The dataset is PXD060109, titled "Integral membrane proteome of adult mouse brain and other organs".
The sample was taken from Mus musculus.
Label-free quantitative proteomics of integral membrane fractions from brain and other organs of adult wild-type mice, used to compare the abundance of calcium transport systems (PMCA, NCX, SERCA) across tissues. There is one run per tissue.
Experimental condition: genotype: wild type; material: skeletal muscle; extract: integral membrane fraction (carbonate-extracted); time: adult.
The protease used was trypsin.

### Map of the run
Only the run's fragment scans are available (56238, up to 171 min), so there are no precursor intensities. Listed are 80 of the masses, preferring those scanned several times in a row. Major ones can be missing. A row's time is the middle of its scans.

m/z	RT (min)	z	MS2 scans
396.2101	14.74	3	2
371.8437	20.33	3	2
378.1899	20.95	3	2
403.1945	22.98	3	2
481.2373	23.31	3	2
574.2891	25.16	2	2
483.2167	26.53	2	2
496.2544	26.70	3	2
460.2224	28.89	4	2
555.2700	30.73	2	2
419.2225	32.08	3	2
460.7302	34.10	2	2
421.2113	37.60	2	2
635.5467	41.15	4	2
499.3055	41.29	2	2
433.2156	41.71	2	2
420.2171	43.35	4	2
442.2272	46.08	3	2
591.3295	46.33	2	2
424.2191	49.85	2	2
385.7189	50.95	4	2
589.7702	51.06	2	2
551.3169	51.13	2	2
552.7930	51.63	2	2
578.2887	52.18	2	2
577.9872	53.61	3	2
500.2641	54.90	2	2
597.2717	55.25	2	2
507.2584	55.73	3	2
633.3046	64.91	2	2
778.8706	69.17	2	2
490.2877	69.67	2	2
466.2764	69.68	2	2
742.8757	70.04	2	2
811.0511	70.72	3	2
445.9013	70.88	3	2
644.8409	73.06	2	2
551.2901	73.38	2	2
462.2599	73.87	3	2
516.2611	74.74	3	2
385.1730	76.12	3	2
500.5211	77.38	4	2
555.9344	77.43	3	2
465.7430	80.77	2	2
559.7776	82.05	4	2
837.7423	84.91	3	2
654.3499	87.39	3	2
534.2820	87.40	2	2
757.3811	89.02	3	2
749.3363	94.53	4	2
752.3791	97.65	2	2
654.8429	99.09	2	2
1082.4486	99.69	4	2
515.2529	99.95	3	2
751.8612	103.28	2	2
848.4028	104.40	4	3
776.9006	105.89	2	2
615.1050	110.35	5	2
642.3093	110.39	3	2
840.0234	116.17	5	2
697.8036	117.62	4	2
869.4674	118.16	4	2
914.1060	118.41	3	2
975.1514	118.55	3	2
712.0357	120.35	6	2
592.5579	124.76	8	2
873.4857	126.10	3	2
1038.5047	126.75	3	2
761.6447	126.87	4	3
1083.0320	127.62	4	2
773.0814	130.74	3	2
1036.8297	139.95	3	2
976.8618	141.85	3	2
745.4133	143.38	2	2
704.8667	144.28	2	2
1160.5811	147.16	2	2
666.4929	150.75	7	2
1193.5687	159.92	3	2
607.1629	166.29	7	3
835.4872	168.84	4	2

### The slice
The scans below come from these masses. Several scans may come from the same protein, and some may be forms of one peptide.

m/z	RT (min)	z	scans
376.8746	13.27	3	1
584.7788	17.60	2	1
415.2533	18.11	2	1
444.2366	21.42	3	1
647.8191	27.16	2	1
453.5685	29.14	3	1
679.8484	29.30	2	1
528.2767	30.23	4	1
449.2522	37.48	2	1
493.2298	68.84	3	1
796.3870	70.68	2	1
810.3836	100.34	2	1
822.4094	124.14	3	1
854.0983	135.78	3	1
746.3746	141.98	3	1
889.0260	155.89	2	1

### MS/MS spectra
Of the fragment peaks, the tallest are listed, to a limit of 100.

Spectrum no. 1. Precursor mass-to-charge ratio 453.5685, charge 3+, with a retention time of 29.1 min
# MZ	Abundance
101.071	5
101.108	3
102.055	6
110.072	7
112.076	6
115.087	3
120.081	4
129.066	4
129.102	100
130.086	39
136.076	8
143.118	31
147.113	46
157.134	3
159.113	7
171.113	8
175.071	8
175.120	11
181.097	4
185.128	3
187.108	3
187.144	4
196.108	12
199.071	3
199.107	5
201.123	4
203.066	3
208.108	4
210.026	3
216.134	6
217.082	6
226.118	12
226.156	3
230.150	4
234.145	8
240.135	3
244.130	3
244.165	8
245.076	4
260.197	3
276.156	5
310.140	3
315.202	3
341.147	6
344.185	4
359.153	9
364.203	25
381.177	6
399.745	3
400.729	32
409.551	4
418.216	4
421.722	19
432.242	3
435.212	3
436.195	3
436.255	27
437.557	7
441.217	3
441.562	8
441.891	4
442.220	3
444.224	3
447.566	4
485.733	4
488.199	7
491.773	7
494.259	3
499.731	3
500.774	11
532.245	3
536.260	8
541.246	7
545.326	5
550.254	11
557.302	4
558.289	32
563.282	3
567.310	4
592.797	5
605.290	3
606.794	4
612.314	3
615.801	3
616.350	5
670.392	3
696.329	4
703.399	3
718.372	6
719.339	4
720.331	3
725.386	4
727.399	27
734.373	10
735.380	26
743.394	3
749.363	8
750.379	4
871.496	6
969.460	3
Peptide call: [Formyl]-SKDEPQRETLK
How sure: moderate, 80%
Also possible: S[Formyl]KDEPQRETLK, very low, 10%
Same sequence; the site is what is uncertain.
Matched peaks (best match): immonium Q at 101.071 | immonium K at 101.108 | immonium E at 102.055 | y1-H2O at 129.102 | y1-NH3 at 130.086 | y1 at 147.113 | a2 at 216.134 | b2-H2O at 226.118 | b2 at 244.130 | y2 at 260.197 | b3-H2O at 341.147 | b3 at 359.153 | b7++ at 435.212 | y7++ at 436.255 | parent-H2O+++ at 447.566 | b4 at 488.199 | y8-H2O++ at 491.773 | b8++ at 499.731 | y8++ at 500.774 | b9-H2O++ at 541.246 | b9++ at 550.254 | y9++ at 558.289 | b10++ at 606.794 | int. PQRET at 612.314 | y7 at 871.496

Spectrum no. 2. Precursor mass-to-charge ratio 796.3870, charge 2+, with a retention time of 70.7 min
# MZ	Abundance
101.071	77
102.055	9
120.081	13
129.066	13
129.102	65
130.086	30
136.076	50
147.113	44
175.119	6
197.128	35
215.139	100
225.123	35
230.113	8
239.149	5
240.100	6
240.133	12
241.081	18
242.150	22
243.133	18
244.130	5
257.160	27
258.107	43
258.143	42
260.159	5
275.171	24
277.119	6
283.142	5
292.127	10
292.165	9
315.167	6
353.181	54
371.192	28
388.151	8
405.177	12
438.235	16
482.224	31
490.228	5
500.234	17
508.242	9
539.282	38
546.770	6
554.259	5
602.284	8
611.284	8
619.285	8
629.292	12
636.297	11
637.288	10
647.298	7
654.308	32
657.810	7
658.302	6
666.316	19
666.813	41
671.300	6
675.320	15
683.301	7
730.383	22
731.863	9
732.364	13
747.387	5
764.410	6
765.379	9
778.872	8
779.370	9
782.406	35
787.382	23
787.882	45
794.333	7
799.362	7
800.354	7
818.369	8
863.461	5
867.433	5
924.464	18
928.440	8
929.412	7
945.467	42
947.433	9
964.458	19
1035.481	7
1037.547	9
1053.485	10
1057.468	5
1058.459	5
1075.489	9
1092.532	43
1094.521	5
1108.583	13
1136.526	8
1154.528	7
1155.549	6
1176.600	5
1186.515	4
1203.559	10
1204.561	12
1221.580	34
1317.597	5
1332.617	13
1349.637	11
Peptide call: ELQEFYKDTYQK
How sure: very high, 99%
Also possible: n/a
Matched peaks: immonium Q at 101.071 | a1 at 102.055 | immonium F at 120.081 | y1-H2O at 129.102 | y1-NH3 at 130.086 | immonium Y at 136.076 | y1 at 147.113 | a2 at 215.139 | b2-H2O at 225.123 | int. QE-CO at 230.113 | int. LQ at 242.150 | b2 at 243.133 | int. KD at 244.130 | y2-H2O at 257.160 | int. QE at 258.107 | y2-NH3 at 258.143 | y2 at 275.171 | int. EF at 277.119 | int. YQ at 292.127 | int. YK at 292.165 | b3-H2O at 353.181 | b3 at 371.192 | int. QEF at 405.177 | y3 at 438.235 | b4-H2O at 482.224 | b4 at 500.234 | int. YKDT at 508.242 | y4 at 539.282 | y8++ at 546.770 | int. FYKD at 554.259 | y9-H2O++ at 602.284 | b5-H2O at 629.292 | y5-H2O at 636.297 | y5-NH3 at 637.288 | b5 at 647.298 | y5 at 654.308 | y10-H2O++ at 666.316 | y10-NH3++ at 666.813 | y10++ at 675.320 | y11++ at 731.863 | y11++ isotope at 732.364 | y6-NH3 at 765.379 | y6 at 782.406 | parent-H2O++ at 787.382 | y7-NH3 at 928.440 | y7 at 945.467 | b8-H2O at 1035.481 | b8 at 1053.485 | y8 at 1092.532 | b9-H2O at 1136.526 | b9 at 1154.528 | y9-H2O at 1203.559 | y9-NH3 at 1204.561 | y9 at 1221.580 | b10 at 1317.597 | y10-NH3 at 1332.617 | y10 at 1349.637

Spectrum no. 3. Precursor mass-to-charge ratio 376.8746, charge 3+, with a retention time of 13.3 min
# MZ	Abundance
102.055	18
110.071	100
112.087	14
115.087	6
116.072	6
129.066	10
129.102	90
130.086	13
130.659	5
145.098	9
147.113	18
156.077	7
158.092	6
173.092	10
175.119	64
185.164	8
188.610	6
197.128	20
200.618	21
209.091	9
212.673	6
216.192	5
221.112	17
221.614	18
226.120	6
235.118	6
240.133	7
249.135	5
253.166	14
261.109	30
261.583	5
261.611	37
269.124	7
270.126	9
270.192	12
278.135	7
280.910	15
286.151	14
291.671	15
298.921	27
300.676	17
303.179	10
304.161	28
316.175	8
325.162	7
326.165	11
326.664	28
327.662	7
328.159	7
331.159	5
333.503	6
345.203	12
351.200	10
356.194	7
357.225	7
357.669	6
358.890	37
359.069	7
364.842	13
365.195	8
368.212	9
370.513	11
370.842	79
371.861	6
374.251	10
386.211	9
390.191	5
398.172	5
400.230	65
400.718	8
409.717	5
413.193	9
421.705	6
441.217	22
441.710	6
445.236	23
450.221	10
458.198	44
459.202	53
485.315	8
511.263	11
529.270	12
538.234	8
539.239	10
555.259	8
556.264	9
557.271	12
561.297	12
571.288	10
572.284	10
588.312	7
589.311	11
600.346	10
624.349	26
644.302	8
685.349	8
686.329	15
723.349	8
Peptide call: LRSKDEPQR
How sure: very high, 99%
Also possible: n/a
Matched peaks: immonium E at 102.055 | immonium R-NH3 at 112.087 | y1-NH3 at 158.092 | y1 at 175.119 | y3++ at 200.618 | b2-NH3 at 253.166 | b2 at 270.192 | y2-NH3 at 286.151 | b5-H2O++ at 291.671 | b5++ at 300.676 | y2 at 303.179 | int. SKD at 331.159 | b6-H2O++ at 356.194 | b3 at 357.225 | b6++ at 365.195 | y3 at 400.230 | y7-NH3++ at 421.705 | b4 at 485.315 | y4-H2O at 511.263 | y4 at 529.270 | b5 at 600.346 | y5 at 644.302

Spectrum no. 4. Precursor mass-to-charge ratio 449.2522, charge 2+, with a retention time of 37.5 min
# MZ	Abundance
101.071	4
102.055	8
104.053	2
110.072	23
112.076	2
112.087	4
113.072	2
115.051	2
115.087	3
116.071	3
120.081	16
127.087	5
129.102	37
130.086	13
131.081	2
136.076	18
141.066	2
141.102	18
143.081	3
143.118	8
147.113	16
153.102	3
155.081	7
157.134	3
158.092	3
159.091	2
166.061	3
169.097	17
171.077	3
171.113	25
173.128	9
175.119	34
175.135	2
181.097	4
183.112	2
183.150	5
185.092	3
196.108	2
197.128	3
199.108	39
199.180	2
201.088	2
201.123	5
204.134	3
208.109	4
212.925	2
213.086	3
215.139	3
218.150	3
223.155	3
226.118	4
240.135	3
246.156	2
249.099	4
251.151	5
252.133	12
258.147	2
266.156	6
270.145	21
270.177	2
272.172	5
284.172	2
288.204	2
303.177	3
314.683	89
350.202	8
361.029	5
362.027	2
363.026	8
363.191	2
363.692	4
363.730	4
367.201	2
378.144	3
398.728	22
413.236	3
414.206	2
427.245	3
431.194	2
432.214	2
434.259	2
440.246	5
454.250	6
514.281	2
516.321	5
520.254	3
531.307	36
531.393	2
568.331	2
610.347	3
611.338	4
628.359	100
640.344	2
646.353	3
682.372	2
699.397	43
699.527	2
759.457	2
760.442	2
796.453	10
Peptide call: TPAPPMKR
How sure: very high, 99%
Also possible: n/a
Matched peaks: immonium M at 104.053 | immonium R-NH3 at 112.087 | int. PA-CO at 141.102 | y1-NH3 at 158.092 | int. PA at 169.097 | a2 at 171.113 | y1 at 175.119 | b2-H2O at 181.097 | b2 at 199.108 | b3-H2O at 252.133 | y4++ at 266.156 | b3 at 270.145 | y5++ at 314.683 | y6++ at 350.202 | b4 at 367.201 | y7++ at 398.728 | y3 at 434.259 | parent-H2O++ at 440.246 | int. PPMK at 454.250 | y4-NH3 at 514.281 | y4 at 531.307 | y5-NH3 at 611.338 | y5 at 628.359 | y6-NH3 at 682.372 | y6 at 699.397 | y7 at 796.453

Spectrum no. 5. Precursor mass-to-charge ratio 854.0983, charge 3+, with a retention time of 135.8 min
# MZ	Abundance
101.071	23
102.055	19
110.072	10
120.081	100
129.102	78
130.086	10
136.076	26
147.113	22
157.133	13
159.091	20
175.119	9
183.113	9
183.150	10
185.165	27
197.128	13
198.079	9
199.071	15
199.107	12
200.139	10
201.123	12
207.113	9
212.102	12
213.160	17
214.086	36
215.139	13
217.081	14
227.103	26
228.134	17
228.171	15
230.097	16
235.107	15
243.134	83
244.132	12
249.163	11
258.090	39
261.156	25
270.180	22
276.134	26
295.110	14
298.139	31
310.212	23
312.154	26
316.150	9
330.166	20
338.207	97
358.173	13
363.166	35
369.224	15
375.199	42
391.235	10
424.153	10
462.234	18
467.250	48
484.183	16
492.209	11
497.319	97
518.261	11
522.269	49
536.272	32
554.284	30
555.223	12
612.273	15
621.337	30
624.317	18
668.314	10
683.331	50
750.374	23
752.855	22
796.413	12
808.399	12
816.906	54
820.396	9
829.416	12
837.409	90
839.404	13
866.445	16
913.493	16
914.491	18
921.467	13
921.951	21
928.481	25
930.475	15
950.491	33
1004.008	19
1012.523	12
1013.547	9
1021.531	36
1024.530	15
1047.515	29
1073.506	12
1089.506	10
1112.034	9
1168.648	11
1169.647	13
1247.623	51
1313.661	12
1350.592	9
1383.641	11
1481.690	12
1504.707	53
Peptide call: [Gln->pyro-Glu]-QLLESFQVKPC[Carbamidomethyl]PEAISEVFNNK
How sure: very high, 99%
Also possible: n/a
Matched peaks: immonium Q at 101.071 | immonium E at 102.055 | immonium F at 120.081 | y1-H2O at 129.102 | y1-NH3 at 130.086 | y1 at 147.113 | int. IS-H2O at 183.113 | a2 at 197.128 | int. ES-H2O at 199.071 | int. PE-CO at 199.107 | int. QV-CO at 200.139 | int. IS at 201.123 | b2-H2O at 207.113 | int. LE-CO at 215.139 | int. ES at 217.081 | int. PE at 227.103 | int. QV at 228.134 | int. VK at 228.171 | int. PC[Carbamidomethyl]-CO at 230.097 | int. SF at 235.107 | int. LE at 243.134 | y2-NH3 at 244.132 | int. PC[Carbamidomethyl] at 258.090 | y2 at 261.156 | int. FQ at 276.134 | int. PEA at 298.139 | a3 at 310.212 | int. LES-H2O at 312.154 | int. SEV at 316.150 | int. LES at 330.166 | b3 at 338.207 | y3-NH3 at 358.173 | int. SFQ at 363.166 | y3 at 375.199 | int. SFQV at 462.234 | b4 at 467.250 | int. PC[Carbamidomethyl]PE at 484.183 | int. ESFQ at 492.209 | y4 at 522.269 | b5-H2O at 536.272 | b5 at 554.284 | int. PC[Carbamidomethyl]PEA at 555.223 | y5 at 621.337 | y11++ at 624.317 | b6-H2O at 683.331 | y6 at 750.374 | y13++ at 752.855 | y14-NH3++ at 808.399 | y14++ at 816.906 | y7-NH3 at 820.396 | b7 at 829.416 | y7 at 837.409 | y15++ at 866.445 | y16-H2O++ at 921.467 | y16-NH3++ at 921.951 | b8 at 928.481 | y16++ at 930.475 | y8 at 950.491 | y17++ at 1004.008 | y9 at 1021.531 | y18++ at 1047.515 | y19++ at 1112.034 | y11 at 1247.623 | b11 at 1313.661 | y13 at 1504.707

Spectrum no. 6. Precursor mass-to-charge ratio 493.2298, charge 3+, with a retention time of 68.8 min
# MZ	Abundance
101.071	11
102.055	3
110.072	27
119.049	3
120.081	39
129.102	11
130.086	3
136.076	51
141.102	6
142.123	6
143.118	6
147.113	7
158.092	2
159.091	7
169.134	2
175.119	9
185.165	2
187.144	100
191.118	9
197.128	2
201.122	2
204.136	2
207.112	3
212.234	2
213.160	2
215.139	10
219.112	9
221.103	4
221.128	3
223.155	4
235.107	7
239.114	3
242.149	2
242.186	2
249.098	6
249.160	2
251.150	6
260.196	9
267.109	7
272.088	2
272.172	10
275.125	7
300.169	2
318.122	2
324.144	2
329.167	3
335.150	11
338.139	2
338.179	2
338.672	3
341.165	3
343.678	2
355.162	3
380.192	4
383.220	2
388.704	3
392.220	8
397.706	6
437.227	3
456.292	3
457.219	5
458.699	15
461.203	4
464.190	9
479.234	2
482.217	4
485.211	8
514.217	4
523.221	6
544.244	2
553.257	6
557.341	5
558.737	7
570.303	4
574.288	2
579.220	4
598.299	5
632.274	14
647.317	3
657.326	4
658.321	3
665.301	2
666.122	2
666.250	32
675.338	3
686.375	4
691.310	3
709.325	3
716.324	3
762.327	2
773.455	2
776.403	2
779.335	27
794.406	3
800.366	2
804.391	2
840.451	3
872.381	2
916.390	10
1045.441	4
Peptide call: TIFAEHLSDEC[Carbamidomethyl]R
How sure: very high, 99%
Also possible: n/a
Matched peaks: immonium E at 102.055 | immonium H at 110.072 | immonium F at 120.081 | y1-NH3 at 158.092 | y1 at 175.119 | a2 at 187.144 | int. FA-CO at 191.118 | b2-H2O at 197.128 | int. LS at 201.122 | b2 at 215.139 | int. FA at 219.112 | int. HL-CO at 223.155 | int. EH-CO at 239.114 | int. EH-H2O at 249.098 | int. HL at 251.150 | int. EH at 267.109 | y2-NH3 at 318.122 | y2 at 335.150 | int. EHL at 380.192 | y7++ at 458.699 | y3 at 464.190 | int. FAEH at 485.211 | y8-H2O++ at 514.217 | y8++ at 523.221 | y9++ at 558.737 | y4 at 579.220 | y10++ at 632.274 | y5 at 666.250 | y6 at 779.335 | y7 at 916.390 | y8 at 1045.441

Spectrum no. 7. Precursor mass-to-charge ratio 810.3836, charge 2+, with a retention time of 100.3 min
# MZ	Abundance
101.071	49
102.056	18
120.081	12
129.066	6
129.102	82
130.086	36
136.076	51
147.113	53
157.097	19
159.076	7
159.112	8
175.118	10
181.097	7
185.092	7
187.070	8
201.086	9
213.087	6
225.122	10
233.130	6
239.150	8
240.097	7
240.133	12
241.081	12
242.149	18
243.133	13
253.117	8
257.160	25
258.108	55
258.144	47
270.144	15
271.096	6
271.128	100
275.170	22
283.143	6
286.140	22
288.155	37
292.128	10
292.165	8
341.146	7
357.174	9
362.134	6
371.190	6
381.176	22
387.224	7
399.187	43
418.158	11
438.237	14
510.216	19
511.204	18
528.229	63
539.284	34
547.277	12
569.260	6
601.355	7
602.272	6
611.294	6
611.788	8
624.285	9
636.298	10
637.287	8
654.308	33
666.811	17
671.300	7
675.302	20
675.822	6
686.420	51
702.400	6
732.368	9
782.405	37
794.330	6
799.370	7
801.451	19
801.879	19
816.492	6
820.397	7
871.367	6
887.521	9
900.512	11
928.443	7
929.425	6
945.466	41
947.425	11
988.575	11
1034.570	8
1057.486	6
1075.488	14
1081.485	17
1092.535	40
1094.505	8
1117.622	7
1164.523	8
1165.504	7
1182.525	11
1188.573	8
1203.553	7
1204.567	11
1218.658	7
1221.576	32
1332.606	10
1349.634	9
Relative to scan 2, the neutral mass is about 27.99 Da heavier. Shared peaks include that scan's y3, y4, y5, y6, y7, y8, y9 and y10. Moved by the same mass: scan 2's b2 to 271.128, b3 to 399.187, b4 to 528.229, b5 to 675.302, b8 to 1081.485.
Peptide call: [Formyl]-ELQEFYKDTYQK
How sure: high, 85%
Also possible: n/a
Matched peaks: immonium Q at 101.071 | immonium E at 102.056 | immonium F at 120.081 | y1-H2O at 129.102 | y1-NH3 at 130.086 | immonium Y at 136.076 | y1 at 147.113 | int. QE-H2O at 240.097 | int. LQ at 242.149 | a2 at 243.133 | b2-H2O at 253.117 | y2-H2O at 257.160 | int. QE at 258.108 | y2-NH3 at 258.144 | b2 at 271.128 | y2 at 275.170 | int. YQ at 292.128 | int. YK at 292.165 | a3 at 371.190 | b3-H2O at 381.176 | b3 at 399.187 | y3 at 438.237 | b4-H2O at 510.216 | b4-NH3 at 511.204 | b4 at 528.229 | y4 at 539.284 | y9++ at 611.294 | y5-H2O at 636.298 | y5-NH3 at 637.287 | y5 at 654.308 | y10-NH3++ at 666.811 | b5 at 675.302 | y6 at 782.405 | y7-NH3 at 928.443 | y7 at 945.466 | b8 at 1081.485 | y8 at 1092.535 | b9-H2O at 1164.523 | b9-NH3 at 1165.504 | b9 at 1182.525 | y9 at 1221.576 | y10-NH3 at 1332.606 | y10 at 1349.634

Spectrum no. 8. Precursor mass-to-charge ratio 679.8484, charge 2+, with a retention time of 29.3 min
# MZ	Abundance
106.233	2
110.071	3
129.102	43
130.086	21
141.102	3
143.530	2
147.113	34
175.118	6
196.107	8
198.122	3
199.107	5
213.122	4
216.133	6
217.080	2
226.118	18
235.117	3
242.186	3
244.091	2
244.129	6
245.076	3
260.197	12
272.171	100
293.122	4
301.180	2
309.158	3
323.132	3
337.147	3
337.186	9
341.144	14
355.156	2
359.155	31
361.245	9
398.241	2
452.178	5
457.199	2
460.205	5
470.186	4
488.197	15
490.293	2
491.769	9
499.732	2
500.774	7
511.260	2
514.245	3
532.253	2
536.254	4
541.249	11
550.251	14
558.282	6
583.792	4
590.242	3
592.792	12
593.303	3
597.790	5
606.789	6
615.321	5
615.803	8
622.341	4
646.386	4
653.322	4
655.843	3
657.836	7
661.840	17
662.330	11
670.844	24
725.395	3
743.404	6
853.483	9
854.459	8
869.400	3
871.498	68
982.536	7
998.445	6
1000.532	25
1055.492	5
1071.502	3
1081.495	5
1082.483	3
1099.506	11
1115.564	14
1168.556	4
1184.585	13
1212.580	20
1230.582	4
Peptide call: [Formyl]-SKDEPQRETLK
How sure: high, 90%
Also possible: n/a
Matched peaks: y1-H2O at 129.102 | y1-NH3 at 130.086 | y1 at 147.113 | a2 at 216.133 | int. DE-CO at 217.080 | b2-H2O at 226.118 | y2-H2O at 242.186 | b2 at 244.129 | int. DE at 245.076 | y2 at 260.197 | b3-H2O at 341.144 | b3 at 359.155 | y3 at 361.245 | a4 at 460.205 | b4-H2O at 470.186 | b4 at 488.197 | y4 at 490.293 | y8-H2O++ at 491.769 | b8++ at 499.732 | y8++ at 500.774 | int. EPQR at 511.260 | b9-H2O++ at 541.249 | b9++ at 550.251 | y9++ at 558.282 | b10-H2O++ at 597.790 | b10++ at 606.789 | y10++ at 622.341 | y5 at 646.386 | parent-H2O++ at 670.844 | int. PQRETL at 725.395 | y7-H2O at 853.483 | y7-NH3 at 854.459 | b7 at 869.400 | y7 at 871.498 | y8-H2O at 982.536 | b8 at 998.445 | y8 at 1000.532 | a9 at 1071.502 | b9-H2O at 1081.495 | b9-NH3 at 1082.483 | b9 at 1099.506 | y9 at 1115.564 | a10 at 1184.585 | b10 at 1212.580

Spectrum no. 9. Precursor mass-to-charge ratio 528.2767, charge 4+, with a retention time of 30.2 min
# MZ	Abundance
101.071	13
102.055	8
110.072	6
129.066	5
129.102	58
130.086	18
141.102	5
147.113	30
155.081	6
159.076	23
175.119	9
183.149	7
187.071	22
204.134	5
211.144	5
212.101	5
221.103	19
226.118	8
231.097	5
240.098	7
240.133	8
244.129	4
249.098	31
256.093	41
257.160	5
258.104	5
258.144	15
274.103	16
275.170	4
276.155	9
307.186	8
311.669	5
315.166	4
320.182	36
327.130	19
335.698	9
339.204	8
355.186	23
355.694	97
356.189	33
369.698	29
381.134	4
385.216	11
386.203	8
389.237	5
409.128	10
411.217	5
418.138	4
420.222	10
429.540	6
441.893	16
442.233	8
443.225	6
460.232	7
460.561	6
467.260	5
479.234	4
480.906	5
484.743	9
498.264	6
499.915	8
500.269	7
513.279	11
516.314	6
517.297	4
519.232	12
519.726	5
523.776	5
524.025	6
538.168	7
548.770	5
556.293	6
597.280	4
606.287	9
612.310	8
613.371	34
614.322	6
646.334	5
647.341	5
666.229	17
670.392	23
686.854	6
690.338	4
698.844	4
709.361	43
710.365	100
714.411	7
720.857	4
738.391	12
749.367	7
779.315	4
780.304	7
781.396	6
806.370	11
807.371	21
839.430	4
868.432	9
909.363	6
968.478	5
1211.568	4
Peptide call: GAPATQK[Carbamidomethyl]C[Carbamidomethyl]PLLDSPLEVEK
How sure: very low, 30%
Also possible: n/a
Matched peaks: a2 at 101.071 | immonium E at 102.055 | b2 at 129.066 | y1-H2O at 129.102 | y1-NH3 at 130.086 | y1 at 147.113 | b3 at 226.118 | y2-H2O at 258.144 | y2 at 276.155 | b7++ at 356.189 | b9++ at 484.743 | parent-H2O++++ at 523.776 | parent-NH3++++ at 524.025 | b12-H2O++ at 646.334 | b13-NH3++ at 690.338 | b13++ at 698.844 | y6 at 714.411 | b16++ at 868.432 | b9 at 968.478

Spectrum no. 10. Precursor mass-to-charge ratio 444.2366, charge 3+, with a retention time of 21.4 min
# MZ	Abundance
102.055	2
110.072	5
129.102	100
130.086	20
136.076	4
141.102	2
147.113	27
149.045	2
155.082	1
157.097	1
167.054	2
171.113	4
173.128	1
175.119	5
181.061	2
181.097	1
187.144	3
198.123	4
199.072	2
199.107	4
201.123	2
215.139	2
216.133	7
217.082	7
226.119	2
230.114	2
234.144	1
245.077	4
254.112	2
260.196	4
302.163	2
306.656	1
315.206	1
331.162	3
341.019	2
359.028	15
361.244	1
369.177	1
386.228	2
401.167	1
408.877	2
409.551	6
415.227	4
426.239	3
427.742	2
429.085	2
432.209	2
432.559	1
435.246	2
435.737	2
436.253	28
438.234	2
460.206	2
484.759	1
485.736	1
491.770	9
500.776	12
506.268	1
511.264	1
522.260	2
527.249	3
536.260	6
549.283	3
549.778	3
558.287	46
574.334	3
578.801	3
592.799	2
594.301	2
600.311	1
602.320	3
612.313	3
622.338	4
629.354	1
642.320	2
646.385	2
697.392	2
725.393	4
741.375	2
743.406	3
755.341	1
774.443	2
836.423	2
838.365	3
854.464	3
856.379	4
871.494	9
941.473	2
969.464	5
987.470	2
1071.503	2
Compared with scan 8, the neutral mass is about 27.99 Da lighter. Recurring here: that scan's y1, y2, y3, y5, y7, y8++, y9++ and y10++. Shifted by that mass, divided by the ion's charge: scan 8's b2 to 216.133, b3 to 331.162, b4 to 460.206, b8++ to 485.736, b9 to 1071.503.
Peptide call: SKDEPQRETLK
How sure: very high, 99%
Also possible: n/a
Matched peaks: immonium E at 102.055 | y1-H2O at 129.102 | y1-NH3 at 130.086 | y1 at 147.113 | int. TL-CO at 187.144 | b2-H2O at 198.123 | b2-NH3 at 199.107 | int. TL at 215.139 | b2 at 216.133 | int. DE-CO at 217.082 | int. PQ at 226.119 | int. DE at 245.077 | y2 at 260.196 | b3 at 331.162 | y3 at 361.244 | y10+++ at 415.227 | y7-NH3++ at 427.742 | a4 at 432.209 | y7++ at 436.253 | parent-H2O+++ at 438.234 | b4 at 460.206 | b8++ at 485.736 | y8-H2O++ at 491.770 | y8++ at 500.776 | int. EPQR at 511.264 | b9-H2O++ at 527.249 | b9++ at 536.260 | y9-H2O++ at 549.283 | y9-NH3++ at 549.778 | y9++ at 558.287 | b10++ at 592.799 | int. PQRET at 612.313 | y10++ at 622.338 | y5-NH3 at 629.354 | y5 at 646.385 | int. PQRETL at 725.393 | y6 at 774.443 | y7-NH3 at 854.464 | y7 at 871.494 | b9 at 1071.503

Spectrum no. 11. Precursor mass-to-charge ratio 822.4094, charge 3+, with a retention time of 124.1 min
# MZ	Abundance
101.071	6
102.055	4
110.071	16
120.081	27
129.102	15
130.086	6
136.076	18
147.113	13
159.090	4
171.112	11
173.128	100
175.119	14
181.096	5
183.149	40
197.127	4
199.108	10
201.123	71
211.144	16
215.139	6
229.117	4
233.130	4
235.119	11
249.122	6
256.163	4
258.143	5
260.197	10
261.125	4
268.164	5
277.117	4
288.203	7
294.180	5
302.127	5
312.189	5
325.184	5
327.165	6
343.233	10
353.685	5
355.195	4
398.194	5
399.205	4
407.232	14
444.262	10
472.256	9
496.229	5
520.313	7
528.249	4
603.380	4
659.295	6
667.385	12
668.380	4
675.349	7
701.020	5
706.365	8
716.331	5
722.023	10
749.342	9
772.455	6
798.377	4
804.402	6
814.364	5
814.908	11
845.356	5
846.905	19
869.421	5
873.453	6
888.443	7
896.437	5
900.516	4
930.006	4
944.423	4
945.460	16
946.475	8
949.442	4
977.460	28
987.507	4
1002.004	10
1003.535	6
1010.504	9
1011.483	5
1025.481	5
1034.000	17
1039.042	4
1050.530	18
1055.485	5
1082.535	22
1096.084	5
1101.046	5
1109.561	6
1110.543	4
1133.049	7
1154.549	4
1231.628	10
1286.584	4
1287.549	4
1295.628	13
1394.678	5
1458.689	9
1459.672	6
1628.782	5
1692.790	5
Peptide call: SITPLGGFPHYGEVNNDFIM[Oxidation]LK
How sure: very high, 99%
Also possible: n/a
Matched peaks: immonium E at 102.055 | immonium H at 110.071 | immonium F at 120.081 | y1-H2O at 129.102 | y1-NH3 at 130.086 | immonium Y at 136.076 | y1 at 147.113 | int. LG at 171.112 | a2 at 173.128 | int. TP-H2O at 181.096 | int. PL-CO at 183.149 | int. IT-H2O at 197.127 | int. TP at 199.108 | b2 at 201.123 | int. PL at 211.144 | int. IT at 215.139 | int. EV at 229.117 | int. IM[Oxidation]-CO at 233.130 | int. PH at 235.119 | y2 at 260.197 | int. IM[Oxidation] at 261.125 | int. PLG at 268.164 | int. ITP-H2O at 294.180 | int. ITP at 312.189 | int. PLGG at 325.184 | y3-CH4SO at 343.233 | y3 at 407.232 | int. PLGGF at 472.256 | y4 at 520.313 | y5 at 667.385 | y19+++ at 722.023 | y13++ at 798.377 | y14-CH4SO++ at 814.908 | y14++ at 846.905 | y17-CH4SO++ at 945.460 | y17++ at 977.460 | y18-CH4SO++ at 1002.004 | y8 at 1010.504 | y18-NH3++ at 1025.481 | y18++ at 1034.000 | y19-CH4SO++ at 1050.530 | y19++ at 1082.535 | y9 at 1109.561 | y20++ at 1133.049 | y11-CH4SO at 1231.628 | y11 at 1295.628 | y12 at 1458.689 | y14 at 1692.790

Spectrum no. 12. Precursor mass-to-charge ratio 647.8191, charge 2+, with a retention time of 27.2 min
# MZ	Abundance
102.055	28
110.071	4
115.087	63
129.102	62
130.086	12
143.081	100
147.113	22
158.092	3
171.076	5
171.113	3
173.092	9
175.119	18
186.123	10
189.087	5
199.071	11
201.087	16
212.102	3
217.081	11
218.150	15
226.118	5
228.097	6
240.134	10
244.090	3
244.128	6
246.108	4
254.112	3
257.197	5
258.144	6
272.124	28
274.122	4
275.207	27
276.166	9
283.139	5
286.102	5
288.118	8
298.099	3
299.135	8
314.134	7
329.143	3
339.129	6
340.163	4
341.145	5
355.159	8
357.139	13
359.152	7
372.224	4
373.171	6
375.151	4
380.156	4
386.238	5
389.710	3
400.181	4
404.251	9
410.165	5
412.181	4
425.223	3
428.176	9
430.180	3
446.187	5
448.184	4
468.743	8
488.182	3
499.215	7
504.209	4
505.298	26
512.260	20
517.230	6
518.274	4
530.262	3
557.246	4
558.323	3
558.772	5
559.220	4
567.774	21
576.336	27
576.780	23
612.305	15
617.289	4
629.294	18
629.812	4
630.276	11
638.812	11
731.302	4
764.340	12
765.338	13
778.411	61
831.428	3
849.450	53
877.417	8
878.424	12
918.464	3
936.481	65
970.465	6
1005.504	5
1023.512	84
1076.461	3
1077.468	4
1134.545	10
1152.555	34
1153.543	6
Peptide call: AAESSAMAATEKK
How sure: very high, 99%
Also possible: n/a
Matched peaks: immonium E at 102.055 | a2 at 115.087 | y1-H2O at 129.102 | y1-NH3 at 130.086 | b2 at 143.081 | y1 at 147.113 | int. AT at 173.092 | int. ES-CO at 189.087 | int. ES-H2O at 199.071 | int. AE at 201.087 | int. ES at 217.081 | int. SSA-H2O at 228.097 | int. EK-H2O at 240.134 | a3 at 244.128 | int. SSA at 246.108 | b3-H2O at 254.112 | y2-H2O at 257.197 | int. EK at 258.144 | b3 at 272.124 | int. AMA at 274.122 | y2 at 275.207 | int. AES at 288.118 | b4-H2O at 341.145 | b4 at 359.152 | int. AATE at 373.171 | int. AESS at 375.151 | y3-H2O at 386.238 | y7++ at 389.710 | y3 at 404.251 | b5-H2O at 428.176 | b5 at 446.187 | y9++ at 468.743 | b6-H2O at 499.215 | y4 at 505.298 | y10++ at 512.260 | b6 at 517.230 | y5-H2O at 558.323 | y11-H2O++ at 567.774 | y5 at 576.336 | y11++ at 576.780 | y12++ at 612.305 | parent-H2O++ at 638.812 | y7 at 778.411 | y8 at 849.450 | y9-H2O at 918.464 | y9 at 936.481 | y10-H2O at 1005.504 | y10 at 1023.512 | y11-H2O at 1134.545 | y11 at 1152.555

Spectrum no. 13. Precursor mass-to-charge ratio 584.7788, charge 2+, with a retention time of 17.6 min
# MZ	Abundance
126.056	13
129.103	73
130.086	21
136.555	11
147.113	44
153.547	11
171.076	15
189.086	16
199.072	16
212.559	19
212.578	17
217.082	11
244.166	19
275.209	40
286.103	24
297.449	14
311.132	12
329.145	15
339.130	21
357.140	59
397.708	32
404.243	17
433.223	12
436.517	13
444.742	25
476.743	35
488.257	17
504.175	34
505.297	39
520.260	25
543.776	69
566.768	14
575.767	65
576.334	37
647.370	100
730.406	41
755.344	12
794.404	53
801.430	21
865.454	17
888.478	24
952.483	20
Against scan 12, the neutral mass is about 126.08 Da lighter. Shared peaks include that scan's y1, y2, y3, y4 and y5.
Peptide call: ESSAM[Oxidation]AATEKK
How sure: very high, 99%
Also possible: n/a
Matched peaks: y1-H2O at 129.103 | y1-NH3 at 130.086 | y1 at 147.113 | a2 at 189.086 | b2-H2O at 199.072 | b2 at 217.082 | y2 at 275.209 | b3-H2O at 286.103 | b4-H2O at 357.140 | y7++ at 397.708 | y3 at 404.243 | y8++ at 433.223 | y9-CH4SO++ at 444.742 | y9++ at 476.743 | y10-CH4SO++ at 488.257 | b5-H2O at 504.175 | y4 at 505.297 | y10++ at 520.260 | parent-H2O++ at 575.767 | y5 at 576.334 | y6 at 647.370 | y7-CH4SO at 730.406 | y7 at 794.404 | y8 at 865.454 | y9-CH4SO at 888.478 | y9 at 952.483

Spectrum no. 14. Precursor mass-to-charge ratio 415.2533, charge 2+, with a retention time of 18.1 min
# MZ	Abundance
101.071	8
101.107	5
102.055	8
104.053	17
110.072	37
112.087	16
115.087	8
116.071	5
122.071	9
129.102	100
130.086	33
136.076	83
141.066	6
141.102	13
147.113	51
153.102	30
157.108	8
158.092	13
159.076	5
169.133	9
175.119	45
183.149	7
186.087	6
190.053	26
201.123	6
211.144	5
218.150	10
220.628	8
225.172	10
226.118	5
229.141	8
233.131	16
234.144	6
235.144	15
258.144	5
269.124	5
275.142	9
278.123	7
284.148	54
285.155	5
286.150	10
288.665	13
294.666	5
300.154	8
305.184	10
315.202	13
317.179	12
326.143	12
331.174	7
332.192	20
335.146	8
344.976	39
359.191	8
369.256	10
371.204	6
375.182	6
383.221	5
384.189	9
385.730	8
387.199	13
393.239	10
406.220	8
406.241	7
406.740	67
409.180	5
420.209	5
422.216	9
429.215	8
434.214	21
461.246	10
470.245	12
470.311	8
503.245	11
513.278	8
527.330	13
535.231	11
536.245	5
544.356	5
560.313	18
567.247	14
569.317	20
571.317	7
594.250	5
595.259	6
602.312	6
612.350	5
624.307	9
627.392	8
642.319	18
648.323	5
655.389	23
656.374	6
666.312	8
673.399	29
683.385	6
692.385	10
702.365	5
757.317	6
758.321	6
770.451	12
Peptide call: RLVTGQR
How sure: very high, 99%
Also possible: n/a
Matched peaks: immonium Q at 101.071 | immonium R-NH3 at 112.087 | y1-H2O at 157.108 | y1-NH3 at 158.092 | y1 at 175.119 | y2-NH3 at 286.150 | b3 at 369.256 | parent-NH3++ at 406.740 | y4 at 461.246 | b4 at 470.311 | b5 at 527.330 | y5 at 560.313 | a6 at 627.392 | b6 at 655.389 | y6-NH3 at 656.374 | y6 at 673.399

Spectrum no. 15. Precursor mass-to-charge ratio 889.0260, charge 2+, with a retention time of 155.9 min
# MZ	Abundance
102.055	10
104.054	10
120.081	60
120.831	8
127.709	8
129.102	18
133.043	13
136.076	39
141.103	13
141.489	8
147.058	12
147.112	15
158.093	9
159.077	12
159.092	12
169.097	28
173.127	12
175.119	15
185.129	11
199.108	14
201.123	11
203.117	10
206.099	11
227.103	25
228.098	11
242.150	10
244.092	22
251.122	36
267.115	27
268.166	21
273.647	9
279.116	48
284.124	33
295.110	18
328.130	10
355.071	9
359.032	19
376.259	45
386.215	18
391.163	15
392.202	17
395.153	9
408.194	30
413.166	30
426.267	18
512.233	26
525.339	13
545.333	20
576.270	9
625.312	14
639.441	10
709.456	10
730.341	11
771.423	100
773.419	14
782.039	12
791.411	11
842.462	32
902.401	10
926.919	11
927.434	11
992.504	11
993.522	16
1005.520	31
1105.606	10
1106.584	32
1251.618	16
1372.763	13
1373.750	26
Peptide call: not identified

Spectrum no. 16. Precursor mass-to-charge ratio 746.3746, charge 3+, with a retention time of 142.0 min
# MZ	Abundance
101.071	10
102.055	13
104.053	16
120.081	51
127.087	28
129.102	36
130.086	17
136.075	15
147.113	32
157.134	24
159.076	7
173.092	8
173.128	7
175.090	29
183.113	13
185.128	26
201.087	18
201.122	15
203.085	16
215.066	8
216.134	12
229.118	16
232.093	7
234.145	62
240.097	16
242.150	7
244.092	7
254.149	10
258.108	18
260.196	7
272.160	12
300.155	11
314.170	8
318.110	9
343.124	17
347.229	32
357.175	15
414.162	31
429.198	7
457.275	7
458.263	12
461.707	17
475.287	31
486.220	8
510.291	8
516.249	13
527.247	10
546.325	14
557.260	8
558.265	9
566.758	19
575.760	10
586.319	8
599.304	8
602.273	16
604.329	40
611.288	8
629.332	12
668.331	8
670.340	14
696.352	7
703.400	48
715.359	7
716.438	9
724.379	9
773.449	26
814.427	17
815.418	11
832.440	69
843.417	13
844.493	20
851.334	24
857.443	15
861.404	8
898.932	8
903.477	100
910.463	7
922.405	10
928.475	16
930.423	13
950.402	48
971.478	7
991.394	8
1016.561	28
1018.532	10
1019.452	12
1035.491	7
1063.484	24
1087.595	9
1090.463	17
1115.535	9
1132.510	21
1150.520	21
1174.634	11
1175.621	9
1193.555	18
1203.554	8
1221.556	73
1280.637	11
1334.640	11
Peptide call: AMDFDRDVLSALAEVEQLSK
How sure: very high, 99%
Also possible: n/a
Matched peaks: immonium Q at 101.071 | immonium E at 102.055 | immonium M at 104.053 | immonium F at 120.081 | y1-H2O at 129.102 | y1-NH3 at 130.086 | y1 at 147.113 | int. AL-CO at 157.134 | int. SA at 159.076 | int. AE-CO at 173.092 | int. LS-CO at 173.128 | a2 at 175.090 | int. LS-H2O at 183.113 | int. AL at 185.128 | int. AE at 201.087 | int. LS at 201.122 | b2 at 203.085 | y2-H2O at 216.134 | int. EV at 229.118 | y2 at 234.145 | int. EQ-H2O at 240.097 | int. QL at 242.150 | int. LSA-H2O at 254.149 | int. EQ at 258.108 | int. LSA at 272.160 | int. AEV at 300.155 | int. LAE at 314.170 | b3 at 318.110 | y3 at 347.229 | int. VEQ at 357.175 | int. AEVE at 429.198 | y4-H2O at 457.275 | y4-NH3 at 458.263 | y4 at 475.287 | int. EVEQ at 486.220 | b10-H2O++ at 566.758 | b10++ at 575.760 | y5-H2O at 586.319 | b11-H2O++ at 602.273 | y5 at 604.329 | b11++ at 611.288 | y6 at 703.400 | y7-H2O at 814.427 | y7-NH3 at 815.418 | y7 at 832.440 | b7 at 851.334 | y8 at 903.477 | a8 at 922.405 | b8 at 950.402 | y9 at 1016.561 | a9 at 1035.491 | b9 at 1063.484 | y10 at 1087.595 | b10-H2O at 1132.510 | b10 at 1150.520 | y11 at 1174.634 | a11 at 1193.555 | b11-H2O at 1203.554 | b11 at 1221.556 | b12 at 1334.640

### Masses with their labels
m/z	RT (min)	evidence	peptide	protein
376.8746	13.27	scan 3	LRSKDEPQR	Cd9
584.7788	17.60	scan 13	ESSAM[Oxidation]AATEKK	Ndufa7
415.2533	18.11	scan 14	RLVTGQR	Lamb1
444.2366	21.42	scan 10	SKDEPQRETLK	Cd9
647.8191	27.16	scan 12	AAESSAMAATEKK	Ndufa7
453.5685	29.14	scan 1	[Formyl]-SKDEPQRETLK (site uncertain)	Cd9
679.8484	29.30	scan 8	[Formyl]-SKDEPQRETLK	Cd9
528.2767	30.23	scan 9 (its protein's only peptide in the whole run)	GAPATQK[Carbamidomethyl]C[Carbamidomethyl]PLLDSPLEVEK (only a guess)	Neu3, if the peptide is right (rests on one peptide)
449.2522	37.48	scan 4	TPAPPMKR	Ndufa7
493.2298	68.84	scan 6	TIFAEHLSDEC[Carbamidomethyl]R	Rpl3l
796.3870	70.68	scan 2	ELQEFYKDTYQK	Cd9
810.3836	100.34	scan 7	[Formyl]-ELQEFYKDTYQK	Cd9
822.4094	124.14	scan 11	SITPLGGFPHYGEVNNDFIM[Oxidation]LK	Rpl3l
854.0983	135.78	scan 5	[Gln->pyro-Glu]-QLLESFQVKPC[Carbamidomethyl]PEAISEVFNNK	Cd9
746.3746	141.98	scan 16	AMDFDRDVLSALAEVEQLSK	Lamb1
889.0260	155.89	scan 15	unknown	-

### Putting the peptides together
- Scans 1, 2, 3, 5, 7, 8 and 10: 4 peptides of CD9 antigen (Cd9, P40240). These scans cover residues 118-142 and 169-190 of its 226 residues.
- Scans 4, 12 and 13: 3 peptides of NADH dehydrogenase [ubiquinone] 1 alpha subcomplex subunit 7 (Ndufa7, Q9Z1P6). These scans cover residues 81-93 and 96-103 of its 113 residues.
- Scans 6 and 11: 2 peptides of Large ribosomal subunit protein uL3-like (Rpl3l, E9PWZ3). These scans cover residues 104-115 and 313-334 of its 407 residues.
- Scans 14 and 16: 2 peptides of Laminin subunit beta-1 (Lamb1, P02469). These scans cover residues 483-489 and 1444-1463 of its 1786 residues.